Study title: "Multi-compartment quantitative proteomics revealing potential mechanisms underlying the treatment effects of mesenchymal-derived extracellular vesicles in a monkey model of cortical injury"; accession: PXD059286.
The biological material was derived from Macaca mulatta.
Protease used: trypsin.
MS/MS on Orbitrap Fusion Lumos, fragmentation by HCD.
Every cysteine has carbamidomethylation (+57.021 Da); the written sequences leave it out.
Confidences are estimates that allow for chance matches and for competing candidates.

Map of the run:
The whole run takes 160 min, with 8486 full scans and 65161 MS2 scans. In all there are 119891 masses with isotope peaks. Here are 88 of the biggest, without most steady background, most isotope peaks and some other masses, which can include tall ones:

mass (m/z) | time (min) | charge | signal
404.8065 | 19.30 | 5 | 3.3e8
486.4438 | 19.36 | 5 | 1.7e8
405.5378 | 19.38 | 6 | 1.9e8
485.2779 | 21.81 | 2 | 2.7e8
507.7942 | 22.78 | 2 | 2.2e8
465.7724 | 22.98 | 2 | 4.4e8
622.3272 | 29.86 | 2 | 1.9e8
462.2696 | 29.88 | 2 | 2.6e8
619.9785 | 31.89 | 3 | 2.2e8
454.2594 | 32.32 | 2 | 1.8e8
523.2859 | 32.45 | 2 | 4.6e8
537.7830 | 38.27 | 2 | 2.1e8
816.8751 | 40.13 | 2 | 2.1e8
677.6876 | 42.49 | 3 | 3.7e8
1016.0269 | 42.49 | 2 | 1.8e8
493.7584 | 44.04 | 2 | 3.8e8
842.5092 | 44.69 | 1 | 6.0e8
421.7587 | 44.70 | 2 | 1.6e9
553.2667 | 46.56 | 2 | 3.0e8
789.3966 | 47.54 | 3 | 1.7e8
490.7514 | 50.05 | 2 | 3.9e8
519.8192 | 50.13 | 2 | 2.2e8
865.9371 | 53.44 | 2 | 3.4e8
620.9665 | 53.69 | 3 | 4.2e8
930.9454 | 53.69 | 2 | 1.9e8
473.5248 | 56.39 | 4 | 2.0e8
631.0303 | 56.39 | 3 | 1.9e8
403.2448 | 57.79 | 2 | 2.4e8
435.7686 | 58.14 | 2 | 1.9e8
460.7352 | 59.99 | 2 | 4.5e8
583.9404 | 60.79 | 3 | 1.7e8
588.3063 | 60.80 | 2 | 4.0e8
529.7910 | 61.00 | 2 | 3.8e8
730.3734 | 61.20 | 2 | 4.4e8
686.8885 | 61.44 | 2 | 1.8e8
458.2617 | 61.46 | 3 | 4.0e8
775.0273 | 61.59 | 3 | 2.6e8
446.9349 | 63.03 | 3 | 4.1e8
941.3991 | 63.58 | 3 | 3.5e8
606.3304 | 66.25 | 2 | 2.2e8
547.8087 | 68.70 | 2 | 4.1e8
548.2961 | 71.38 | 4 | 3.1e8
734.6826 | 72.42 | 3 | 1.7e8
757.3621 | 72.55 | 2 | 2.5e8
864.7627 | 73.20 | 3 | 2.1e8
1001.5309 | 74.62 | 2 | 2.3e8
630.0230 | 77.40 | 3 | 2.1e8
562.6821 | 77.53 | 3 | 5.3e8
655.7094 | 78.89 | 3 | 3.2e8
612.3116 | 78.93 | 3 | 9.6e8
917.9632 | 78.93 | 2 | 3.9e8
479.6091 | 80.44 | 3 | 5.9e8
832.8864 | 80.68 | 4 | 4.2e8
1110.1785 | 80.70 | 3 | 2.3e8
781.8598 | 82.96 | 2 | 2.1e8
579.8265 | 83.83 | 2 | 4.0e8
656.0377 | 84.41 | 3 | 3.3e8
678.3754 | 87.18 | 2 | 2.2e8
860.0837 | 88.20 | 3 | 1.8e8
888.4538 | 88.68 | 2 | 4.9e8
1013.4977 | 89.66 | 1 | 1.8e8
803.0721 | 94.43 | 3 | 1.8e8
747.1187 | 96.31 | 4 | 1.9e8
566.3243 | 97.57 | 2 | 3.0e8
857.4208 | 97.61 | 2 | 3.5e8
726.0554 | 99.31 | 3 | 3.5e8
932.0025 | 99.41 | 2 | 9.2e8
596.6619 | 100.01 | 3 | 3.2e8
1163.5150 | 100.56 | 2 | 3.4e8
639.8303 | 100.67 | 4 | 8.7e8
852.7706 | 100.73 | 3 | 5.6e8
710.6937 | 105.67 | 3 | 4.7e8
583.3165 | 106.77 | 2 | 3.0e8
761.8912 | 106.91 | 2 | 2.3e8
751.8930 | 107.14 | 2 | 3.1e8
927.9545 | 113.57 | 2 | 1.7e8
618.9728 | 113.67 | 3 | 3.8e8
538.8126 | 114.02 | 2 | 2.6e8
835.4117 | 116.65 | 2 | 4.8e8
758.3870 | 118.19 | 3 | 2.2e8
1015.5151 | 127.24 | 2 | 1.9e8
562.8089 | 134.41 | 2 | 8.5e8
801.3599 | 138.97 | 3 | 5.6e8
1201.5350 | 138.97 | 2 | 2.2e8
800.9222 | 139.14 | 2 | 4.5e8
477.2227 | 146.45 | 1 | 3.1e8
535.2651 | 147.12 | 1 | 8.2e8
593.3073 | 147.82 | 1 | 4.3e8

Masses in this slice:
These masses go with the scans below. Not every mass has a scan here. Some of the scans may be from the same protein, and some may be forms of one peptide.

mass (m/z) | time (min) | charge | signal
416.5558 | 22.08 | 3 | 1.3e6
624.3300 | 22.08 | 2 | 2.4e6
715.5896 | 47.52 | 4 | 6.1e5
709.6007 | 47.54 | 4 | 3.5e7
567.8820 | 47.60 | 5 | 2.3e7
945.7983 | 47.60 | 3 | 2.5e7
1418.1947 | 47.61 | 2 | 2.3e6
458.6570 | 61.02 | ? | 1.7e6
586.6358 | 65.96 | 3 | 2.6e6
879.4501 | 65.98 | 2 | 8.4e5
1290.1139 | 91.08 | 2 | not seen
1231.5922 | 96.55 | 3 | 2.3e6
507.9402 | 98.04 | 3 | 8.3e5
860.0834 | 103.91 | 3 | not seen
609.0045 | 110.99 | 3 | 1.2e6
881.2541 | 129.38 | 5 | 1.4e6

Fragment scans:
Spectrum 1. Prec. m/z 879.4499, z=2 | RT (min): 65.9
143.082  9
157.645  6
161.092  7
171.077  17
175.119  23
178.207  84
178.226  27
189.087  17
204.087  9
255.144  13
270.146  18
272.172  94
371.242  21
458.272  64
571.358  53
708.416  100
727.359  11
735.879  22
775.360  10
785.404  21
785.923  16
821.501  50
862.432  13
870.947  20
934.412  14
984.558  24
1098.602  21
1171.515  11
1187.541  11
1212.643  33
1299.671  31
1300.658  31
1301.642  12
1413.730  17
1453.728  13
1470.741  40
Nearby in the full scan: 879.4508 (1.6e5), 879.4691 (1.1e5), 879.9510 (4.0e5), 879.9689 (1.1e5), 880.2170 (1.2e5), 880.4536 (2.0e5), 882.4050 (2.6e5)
Ranking:
  STVGNSNNYLHLSVPR (99%)
Protein: Complement C3 (C3, H9EXI6)
Fragment ions: {"708.416": "y6", "272.172": "y2", "458.272": "y4", "571.358": "y5", "821.501": "y7", "1470.741": "y13", "1212.643": "y10", "1299.671": "y11", "984.558": "y8", "175.119": "y1", "735.879": "y13²⁺", "785.404": "y14²⁺", "1098.602": "y9", "371.242": "y3", "870.947": "parent-NH3²⁺", "270.146": "b3-H2O", "171.077": "b2-H2O", "1413.730": "y12", "189.087": "b2", "1453.728": "y13-NH3", "255.144": "y2-NH3", "1187.541": "b11", "727.359": "y13-NH3²⁺", "161.092": "a2"}

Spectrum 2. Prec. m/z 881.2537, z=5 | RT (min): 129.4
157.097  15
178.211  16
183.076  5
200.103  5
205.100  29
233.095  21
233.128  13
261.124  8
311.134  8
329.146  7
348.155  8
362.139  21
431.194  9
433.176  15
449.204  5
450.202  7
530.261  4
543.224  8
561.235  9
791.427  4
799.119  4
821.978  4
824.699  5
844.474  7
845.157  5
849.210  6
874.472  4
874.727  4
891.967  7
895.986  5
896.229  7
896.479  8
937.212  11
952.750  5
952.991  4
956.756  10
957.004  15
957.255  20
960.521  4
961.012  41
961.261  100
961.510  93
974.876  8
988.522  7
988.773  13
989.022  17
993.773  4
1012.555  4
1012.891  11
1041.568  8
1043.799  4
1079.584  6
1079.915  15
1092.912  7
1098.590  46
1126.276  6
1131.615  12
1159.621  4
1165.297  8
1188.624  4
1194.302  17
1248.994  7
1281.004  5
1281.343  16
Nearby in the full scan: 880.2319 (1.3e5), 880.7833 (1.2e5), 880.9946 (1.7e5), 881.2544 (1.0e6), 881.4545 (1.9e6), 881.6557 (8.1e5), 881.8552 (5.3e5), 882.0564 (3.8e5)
Ranking:
  TMEAQPYSTVGNSNNYLHLSVPRAELRPGETLNVNFLLR with an M+1 precursor (80%)
Protein: Complement C3 (C3, H9EXI6), if the peptide is right
Fragment ions: {"1098.590": "y29³⁺", "205.100": "a2", "233.095": "b2", "362.139": "b3", "1194.302": "y32³⁺", "1281.343": "y34³⁺ isotope", "433.176": "b4", "1079.915": "y28³⁺ isotope", "1131.615": "y30³⁺", "1012.891": "y26³⁺ isotope", "561.235": "b5", "1165.297": "y31³⁺", "348.155": "int. PYS", "543.224": "b5-H2O", "311.134": "int. EAQ-H2O", "1041.568": "y27³⁺", "329.146": "int. EAQ", "844.474": "y22³⁺", "1079.584": "y28³⁺", "1281.004": "y34³⁺", "449.204": "int. PYST", "1012.555": "y26³⁺"}

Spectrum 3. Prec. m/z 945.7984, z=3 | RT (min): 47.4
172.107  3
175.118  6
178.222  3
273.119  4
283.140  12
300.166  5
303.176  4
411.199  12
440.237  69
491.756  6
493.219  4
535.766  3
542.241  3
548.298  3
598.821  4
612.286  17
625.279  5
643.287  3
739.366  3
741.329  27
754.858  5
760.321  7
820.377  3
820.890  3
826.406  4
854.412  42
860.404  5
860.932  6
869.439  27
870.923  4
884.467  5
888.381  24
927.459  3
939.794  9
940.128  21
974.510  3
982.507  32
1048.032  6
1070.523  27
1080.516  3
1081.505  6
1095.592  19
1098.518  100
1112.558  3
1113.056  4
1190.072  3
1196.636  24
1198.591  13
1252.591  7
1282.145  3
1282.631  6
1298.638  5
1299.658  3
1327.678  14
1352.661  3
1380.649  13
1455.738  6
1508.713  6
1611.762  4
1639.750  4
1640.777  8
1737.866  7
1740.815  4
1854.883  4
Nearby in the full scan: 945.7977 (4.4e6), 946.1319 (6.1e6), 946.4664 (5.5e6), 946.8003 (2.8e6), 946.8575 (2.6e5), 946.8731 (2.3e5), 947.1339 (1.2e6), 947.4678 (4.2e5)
Ranking:
  SGQSEDRQPLPGQQMTLKIEGDHGAR (99%)
Protein: Complement C3 (C3, H9EXI6)
Fragment ions: {"1098.518": "b10", "440.237": "y4", "854.412": "y8", "982.507": "y9", "741.329": "y7", "1070.523": "a10", "869.439": "y16²⁺", "1196.636": "y11", "888.381": "b8", "940.128": "parent-NH3³⁺", "1095.592": "y10", "612.286": "y6", "1327.678": "y12", "1198.591": "b22²⁺", "1380.649": "b13", "411.199": "int. PGQQ", "283.140": "int. PGQ", "939.794": "parent-H2O³⁺", "1252.591": "b12", "760.321": "b7", "1737.866": "y16", "1455.738": "y13", "1508.713": "b14", "1048.032": "b19²⁺", "175.118": "y1", "491.756": "y9²⁺", "860.932": "y16-NH3²⁺", "754.858": "b14²⁺", "1113.056": "b20²⁺ isotope", "1740.815": "b16", "493.219": "b9²⁺", "273.119": "b3", "303.176": "y3", "598.821": "y11²⁺", "1639.750": "b15", "1611.762": "a15", "974.510": "y18²⁺", "1352.661": "a13", "542.241": "int. PGQQM", "1282.145": "y23²⁺", "1080.516": "b10-H2O", "643.287": "int. PGQQMT", "1190.072": "b22-NH3²⁺", "820.377": "b15²⁺", "548.298": "y10²⁺", "1112.558": "b20²⁺"}

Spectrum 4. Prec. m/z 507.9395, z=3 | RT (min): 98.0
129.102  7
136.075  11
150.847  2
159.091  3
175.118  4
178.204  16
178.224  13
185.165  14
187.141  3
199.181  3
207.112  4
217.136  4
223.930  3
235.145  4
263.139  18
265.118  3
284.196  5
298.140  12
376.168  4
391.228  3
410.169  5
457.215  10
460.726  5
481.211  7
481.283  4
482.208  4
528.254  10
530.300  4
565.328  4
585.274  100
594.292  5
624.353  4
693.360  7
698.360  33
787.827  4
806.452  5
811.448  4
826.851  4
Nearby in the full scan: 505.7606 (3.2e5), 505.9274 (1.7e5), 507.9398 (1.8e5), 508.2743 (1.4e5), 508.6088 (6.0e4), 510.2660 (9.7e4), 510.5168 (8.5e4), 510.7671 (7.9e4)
Ranking:
  LVAYYTLIGAN[Ammonia-loss]GQR (40%)
  LVAYYTLIGANGQ[Ammonia-loss]R (30%)
The doubt is over which residue is modified.
Protein: Complement C3 (C3, H9EXI6), if the peptide is right
Fragment ions under the best match: {"585.274": "y6", "698.360": "y7", "185.165": "a2", "136.075": "immonium Y", "528.254": "y5", "457.215": "y4", "693.360": "b6-H2O", "806.452": "b7-H2O", "284.196": "b3", "811.448": "y8", "175.118": "y1", "265.118": "int. YT"}

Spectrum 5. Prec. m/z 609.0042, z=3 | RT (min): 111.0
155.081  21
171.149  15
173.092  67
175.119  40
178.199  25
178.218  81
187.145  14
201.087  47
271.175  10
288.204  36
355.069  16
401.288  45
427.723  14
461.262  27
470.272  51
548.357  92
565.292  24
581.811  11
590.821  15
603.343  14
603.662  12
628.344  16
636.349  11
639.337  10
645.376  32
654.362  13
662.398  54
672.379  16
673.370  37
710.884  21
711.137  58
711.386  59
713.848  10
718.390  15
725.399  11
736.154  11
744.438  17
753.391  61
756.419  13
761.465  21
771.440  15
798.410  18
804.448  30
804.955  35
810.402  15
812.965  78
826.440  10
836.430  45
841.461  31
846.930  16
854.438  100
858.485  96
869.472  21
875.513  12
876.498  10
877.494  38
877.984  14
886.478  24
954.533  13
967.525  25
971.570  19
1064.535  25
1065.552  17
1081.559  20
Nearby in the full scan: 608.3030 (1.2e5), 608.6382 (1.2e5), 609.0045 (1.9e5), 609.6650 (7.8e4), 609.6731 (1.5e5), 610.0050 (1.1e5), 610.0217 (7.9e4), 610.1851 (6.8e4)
Ranking:
  AELRPGETLN[Ammonia-loss]VNFLLR (45%)
  AELRPGETLNVN[Ammonia-loss]FLLR (30%)
The doubt is over which residue is modified.
Protein: Complement C3 (C3, H9EXI6), if the peptide is right
Fragment ions under the best match: {"854.438": "b8", "858.485": "y7", "548.357": "y4", "812.965": "y14²⁺", "173.092": "a2", "753.391": "b7", "662.398": "y5", "470.272": "b4", "201.087": "b2", "836.430": "b8-H2O", "401.288": "y3", "175.119": "y1", "877.494": "y15²⁺", "288.204": "y2", "804.955": "y14-NH3²⁺ isotope", "645.376": "y5-NH3", "841.461": "y7-NH3", "804.448": "y14-NH3²⁺", "1064.535": "b10", "967.525": "b9", "155.081": "int. PG", "761.465": "y6", "971.570": "y8", "744.438": "y6-NH3", "427.723": "b8²⁺", "756.419": "y13²⁺", "954.533": "y8-NH3", "725.399": "a7", "826.440": "a8", "271.175": "y2-NH3", "639.337": "b12²⁺"}

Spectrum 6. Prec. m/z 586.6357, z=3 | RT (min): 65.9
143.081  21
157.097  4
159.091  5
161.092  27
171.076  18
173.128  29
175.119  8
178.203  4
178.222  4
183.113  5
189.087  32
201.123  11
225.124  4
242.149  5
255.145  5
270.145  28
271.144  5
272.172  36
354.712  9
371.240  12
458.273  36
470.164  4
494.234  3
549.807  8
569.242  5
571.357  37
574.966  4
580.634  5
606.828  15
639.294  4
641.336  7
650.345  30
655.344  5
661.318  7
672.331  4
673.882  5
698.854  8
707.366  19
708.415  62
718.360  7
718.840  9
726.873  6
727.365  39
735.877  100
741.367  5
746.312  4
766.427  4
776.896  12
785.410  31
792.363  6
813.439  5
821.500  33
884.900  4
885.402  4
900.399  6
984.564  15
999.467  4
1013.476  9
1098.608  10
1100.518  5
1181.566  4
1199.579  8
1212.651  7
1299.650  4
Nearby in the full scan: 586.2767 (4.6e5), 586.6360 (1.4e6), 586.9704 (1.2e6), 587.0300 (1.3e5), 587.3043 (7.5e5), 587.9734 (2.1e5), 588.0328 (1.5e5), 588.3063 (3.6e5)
The same neutral mass as scan 1, at another charge and at about the same time. The peaks in common include scan 1's y5, y6, y7, y8, y9, y10, y13²⁺ and y14²⁺.
Ranking:
  STVGNSNNYLHLSVPR (99%)
Protein: Complement C3 (C3, H9EXI6)
Fragment ions: {"735.877": "y13²⁺", "708.415": "y6", "727.365": "y13-NH3²⁺", "571.357": "y5", "272.172": "y2", "458.273": "y4", "821.500": "y7", "189.087": "b2", "785.410": "y14²⁺", "650.345": "y11²⁺", "173.128": "int. TV-CO", "270.145": "b3-H2O", "161.092": "a2", "707.366": "y12²⁺", "171.076": "b2-H2O", "984.564": "y8", "606.828": "y10²⁺", "371.240": "y3", "776.896": "y14-NH3²⁺", "201.123": "int. TV", "1098.608": "y9", "354.712": "y6²⁺", "549.807": "y9²⁺", "698.854": "y12-NH3²⁺", "175.119": "y1", "1212.651": "y10", "641.336": "y11-H2O²⁺", "726.873": "y13-H2O²⁺", "255.145": "y2-NH3", "580.634": "parent-H2O³⁺", "183.113": "int. TV-H2O", "157.097": "int. VG"}

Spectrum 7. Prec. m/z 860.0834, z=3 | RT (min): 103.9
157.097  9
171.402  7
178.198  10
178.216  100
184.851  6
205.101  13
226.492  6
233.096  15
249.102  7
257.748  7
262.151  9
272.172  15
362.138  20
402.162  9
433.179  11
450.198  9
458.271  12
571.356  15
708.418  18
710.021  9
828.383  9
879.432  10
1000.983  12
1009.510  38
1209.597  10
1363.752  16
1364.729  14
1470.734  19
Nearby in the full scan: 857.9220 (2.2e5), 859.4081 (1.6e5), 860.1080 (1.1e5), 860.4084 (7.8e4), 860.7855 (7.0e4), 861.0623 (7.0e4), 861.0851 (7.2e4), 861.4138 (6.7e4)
Compared with scan 6, this peptide measures about 820.34 Da heavier. The peaks in common include that scan's y2, y4, y5 and y6.
Ranking:
  TMEAQPYSTVGNSNNYLHLSVPR (90%)
Protein: Complement C3 (C3, H9EXI6)
Fragment ions: {"1009.510": "y18²⁺", "362.138": "b3", "1470.734": "y13", "708.418": "y6", "571.356": "y5", "272.172": "y2", "233.096": "b2", "205.101": "a2", "458.271": "y4", "1000.983": "y18-NH3²⁺", "433.179": "b4", "157.097": "int. VG"}

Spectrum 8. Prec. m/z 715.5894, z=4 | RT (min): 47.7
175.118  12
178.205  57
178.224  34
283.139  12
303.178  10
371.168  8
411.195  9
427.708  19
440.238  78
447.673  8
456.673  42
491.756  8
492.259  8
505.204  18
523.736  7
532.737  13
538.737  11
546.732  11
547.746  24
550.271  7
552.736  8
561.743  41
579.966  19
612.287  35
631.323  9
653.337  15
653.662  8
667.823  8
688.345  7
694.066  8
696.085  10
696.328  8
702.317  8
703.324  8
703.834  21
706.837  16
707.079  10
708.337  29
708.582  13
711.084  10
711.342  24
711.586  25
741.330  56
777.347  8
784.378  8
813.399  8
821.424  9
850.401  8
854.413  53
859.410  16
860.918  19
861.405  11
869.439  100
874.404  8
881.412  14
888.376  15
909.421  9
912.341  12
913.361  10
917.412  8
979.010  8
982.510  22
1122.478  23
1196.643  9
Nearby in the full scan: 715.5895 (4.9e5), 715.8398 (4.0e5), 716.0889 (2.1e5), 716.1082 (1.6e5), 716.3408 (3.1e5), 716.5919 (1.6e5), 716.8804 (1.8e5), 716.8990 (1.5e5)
Ranking:
  SGQSEDRQPLPGQQMTLKIEGDHGAR plus an aluminium ion in place of three protons (+23.958 Da), site not determined (40%)
Protein: Complement C3 (C3, H9EXI6), if the peptide is right
Fragment ions: {"869.439": "y16²⁺", "440.238": "y4", "741.330": "y7", "854.413": "y8", "456.673": "b8²⁺", "561.743": "b10²⁺", "612.287": "y6", "711.586": "parent-NH3⁴⁺ isotope", "711.342": "parent-NH3⁴⁺", "1122.478": "b10", "982.510": "y9", "427.708": "y8²⁺", "579.966": "y16³⁺", "505.204": "b9²⁺", "912.341": "b8", "175.118": "y1", "283.139": "int. PGQ", "711.084": "parent-H2O⁴⁺", "303.178": "y3", "1196.643": "y11", "492.259": "y9²⁺ isotope", "491.756": "y9²⁺", "371.168": "y7²⁺", "447.673": "b8-H2O²⁺", "552.736": "b10-H2O²⁺"}

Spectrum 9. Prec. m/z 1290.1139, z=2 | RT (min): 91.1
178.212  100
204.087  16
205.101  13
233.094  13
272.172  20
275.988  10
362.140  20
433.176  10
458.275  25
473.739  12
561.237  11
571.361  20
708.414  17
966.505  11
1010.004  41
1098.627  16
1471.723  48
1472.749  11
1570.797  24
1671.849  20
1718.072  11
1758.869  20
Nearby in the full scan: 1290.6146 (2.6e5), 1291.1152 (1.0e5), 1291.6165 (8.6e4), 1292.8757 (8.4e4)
Ranking:
  TMEAQPYSTVGN[Deamidated]SNNYLHLSVPR (35%)
  TMEAQPYSTVGNSN[Deamidated]NYLHLSVPR (35%)
  TMEAQPYSTVGNSNN[Deamidated]YLHLSVPR (25%)
The doubt is over which residue is modified.
Protein: Complement C3 (C3, H9EXI6)
Fragment ions under the best match: {"1471.723": "y13", "1010.004": "y18²⁺", "458.275": "y4", "1570.797": "y14", "362.140": "b3", "1671.849": "y15", "571.361": "y5", "272.172": "y2", "1758.869": "y16", "708.414": "y6", "205.101": "a2", "233.094": "b2", "561.237": "b5", "433.176": "b4"}

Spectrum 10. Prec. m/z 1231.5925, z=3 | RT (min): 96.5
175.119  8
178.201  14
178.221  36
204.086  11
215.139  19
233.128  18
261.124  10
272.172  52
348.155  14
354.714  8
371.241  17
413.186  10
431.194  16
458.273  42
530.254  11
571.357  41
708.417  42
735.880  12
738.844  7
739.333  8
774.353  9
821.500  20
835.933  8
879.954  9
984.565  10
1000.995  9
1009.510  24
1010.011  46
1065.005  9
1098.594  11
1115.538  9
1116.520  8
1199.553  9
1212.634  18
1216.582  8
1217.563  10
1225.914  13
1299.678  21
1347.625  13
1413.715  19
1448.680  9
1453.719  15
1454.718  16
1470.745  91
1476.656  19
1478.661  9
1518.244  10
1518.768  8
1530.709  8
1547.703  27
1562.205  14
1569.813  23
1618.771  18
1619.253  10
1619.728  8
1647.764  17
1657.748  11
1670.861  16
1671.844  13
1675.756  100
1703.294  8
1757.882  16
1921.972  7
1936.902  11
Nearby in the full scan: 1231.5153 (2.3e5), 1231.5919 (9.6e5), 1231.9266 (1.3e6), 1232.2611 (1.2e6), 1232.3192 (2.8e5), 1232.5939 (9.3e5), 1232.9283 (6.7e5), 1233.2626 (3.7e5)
Relative to scan 7, the neutral mass is about 1114.53 Da heavier. The peaks in common include that scan's y2, y4, y5, y6, y13 and y18²⁺. Shifted by that mass: scan 7's b2 to 1347.625 (b12 here), b3 to 1476.656 (b13 here), b4 to 1547.703 (b14 here).
Ranking:
  ELSEAEQATRTMEAQPYSTVGNSNNYLHLSVPR (99%)
Protein: Complement C3 (C3, H9EXI6)
Fragment ions: {"1675.756": "b15", "1470.745": "y13", "272.172": "y2", "1010.011": "y18²⁺ isotope", "458.273": "y4", "708.417": "y6", "571.357": "y5", "1547.703": "b14", "1009.510": "y18²⁺", "1569.813": "y14", "1299.678": "y11", "821.500": "y7", "1476.656": "b13", "215.139": "a2", "1413.715": "y12", "233.128": "int. PY-CO", "371.241": "y3", "1647.764": "a15", "1670.861": "y15", "1757.882": "y16", "1453.719": "y26²⁺", "348.155": "int. PYS", "1347.625": "b12", "1225.914": "parent-NH3³⁺", "735.880": "y13²⁺", "1657.748": "b15-H2O", "984.565": "y8", "261.124": "int. PY", "1448.680": "a13", "774.353": "b14²⁺", "1000.995": "y18-NH3²⁺", "1115.538": "b10", "1199.553": "b11-NH3", "175.119": "y1", "1216.582": "b11", "354.714": "y6²⁺", "835.933": "y15²⁺", "738.844": "b13²⁺"}

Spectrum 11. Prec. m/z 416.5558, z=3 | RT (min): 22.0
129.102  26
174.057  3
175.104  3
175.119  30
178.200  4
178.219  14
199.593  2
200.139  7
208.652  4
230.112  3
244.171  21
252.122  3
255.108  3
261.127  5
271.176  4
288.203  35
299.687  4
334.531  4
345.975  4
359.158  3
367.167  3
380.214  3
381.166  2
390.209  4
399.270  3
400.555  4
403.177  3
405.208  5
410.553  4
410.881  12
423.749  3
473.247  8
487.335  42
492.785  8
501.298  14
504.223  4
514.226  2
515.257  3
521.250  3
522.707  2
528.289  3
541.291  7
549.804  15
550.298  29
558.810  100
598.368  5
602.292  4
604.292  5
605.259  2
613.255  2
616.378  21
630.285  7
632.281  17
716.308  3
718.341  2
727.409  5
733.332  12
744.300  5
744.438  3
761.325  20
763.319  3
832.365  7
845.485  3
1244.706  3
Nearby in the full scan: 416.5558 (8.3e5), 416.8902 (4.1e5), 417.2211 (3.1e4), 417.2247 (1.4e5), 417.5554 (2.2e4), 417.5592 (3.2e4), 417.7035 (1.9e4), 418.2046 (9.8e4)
Ranking:
  MDRTQEAKIR (99%)
Protein: Complement C3 (C3, H9EXI6)
Fragment ions: {"558.810": "y9²⁺", "487.335": "y4", "288.203": "y2", "175.119": "y1", "550.298": "y9-NH3²⁺", "244.171": "y4²⁺", "616.378": "y5", "761.325": "b6", "632.281": "b5", "549.804": "y9-H2O²⁺", "501.298": "y8²⁺", "410.881": "parent-NH3³⁺", "733.332": "a6", "492.785": "y8-NH3²⁺", "200.139": "y3-NH3²⁺", "832.365": "b7", "727.409": "y6-NH3", "744.300": "b6-NH3", "598.368": "y5-H2O", "299.687": "y5-H2O²⁺", "410.553": "parent-H2O³⁺", "504.223": "b4", "208.652": "y3²⁺", "271.176": "y2-NH3", "334.531": "y8³⁺", "399.270": "y3-NH3", "845.485": "y7", "515.257": "int. RTQE", "744.438": "y6", "403.177": "b3", "359.158": "int. TQE", "230.112": "int. TQ", "381.166": "b6²⁺"}

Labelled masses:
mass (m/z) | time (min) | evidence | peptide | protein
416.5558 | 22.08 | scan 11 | MDRTQEAKIR | Complement C3 (H9EXI6)
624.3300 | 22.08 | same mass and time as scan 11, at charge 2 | MDRTQEAKIR | Complement C3 (H9EXI6)
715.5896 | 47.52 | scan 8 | SGQSEDRQPLPGQQMTLKIEGDHGAR, carrying an aluminium ion in place of three protons (+23.958 Da) at an undetermined site (only a guess) | Complement C3 (H9EXI6), if the peptide is right
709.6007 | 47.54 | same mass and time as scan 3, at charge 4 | SGQSEDRQPLPGQQMTLKIEGDHGAR | Complement C3 (H9EXI6)
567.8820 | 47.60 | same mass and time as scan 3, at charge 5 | SGQSEDRQPLPGQQMTLKIEGDHGAR | Complement C3 (H9EXI6)
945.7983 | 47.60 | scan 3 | SGQSEDRQPLPGQQMTLKIEGDHGAR | Complement C3 (H9EXI6)
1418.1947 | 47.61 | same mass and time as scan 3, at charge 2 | SGQSEDRQPLPGQQMTLKIEGDHGAR | Complement C3 (H9EXI6)
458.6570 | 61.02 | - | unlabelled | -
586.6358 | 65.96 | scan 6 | STVGNSNNYLHLSVPR | Complement C3 (H9EXI6)
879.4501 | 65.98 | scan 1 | STVGNSNNYLHLSVPR | Complement C3 (H9EXI6)
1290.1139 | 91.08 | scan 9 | TMEAQPYSTVGN[Deamidated]SNNYLHLSVPR (site uncertain) | Complement C3 (H9EXI6)
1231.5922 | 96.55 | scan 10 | ELSEAEQATRTMEAQPYSTVGNSNNYLHLSVPR | Complement C3 (H9EXI6)
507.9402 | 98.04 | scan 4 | LVAYYTLIGAN[Ammonia-loss]GQR (only a guess) | Complement C3 (H9EXI6), if the peptide is right
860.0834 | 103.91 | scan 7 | TMEAQPYSTVGNSNNYLHLSVPR | Complement C3 (H9EXI6)
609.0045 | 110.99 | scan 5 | AELRPGETLN[Ammonia-loss]VNFLLR (only a guess) | Complement C3 (H9EXI6), if the peptide is right
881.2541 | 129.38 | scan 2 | TMEAQPYSTVGNSNNYLHLSVPRAELRPGETLNVNFLLR with an M+1 precursor (uncertain) | Complement C3 (H9EXI6), if the peptide is right

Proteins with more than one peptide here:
- Scans 1, 3, 6, 7, 9, 10 and 11: 5 peptides of Complement C3 (C3, H9EXI6). These scans cover residues 430-462, 479-488 and 567-592 of its 1663 residues. Scans 2, 4, 5 and 8 may belong here too.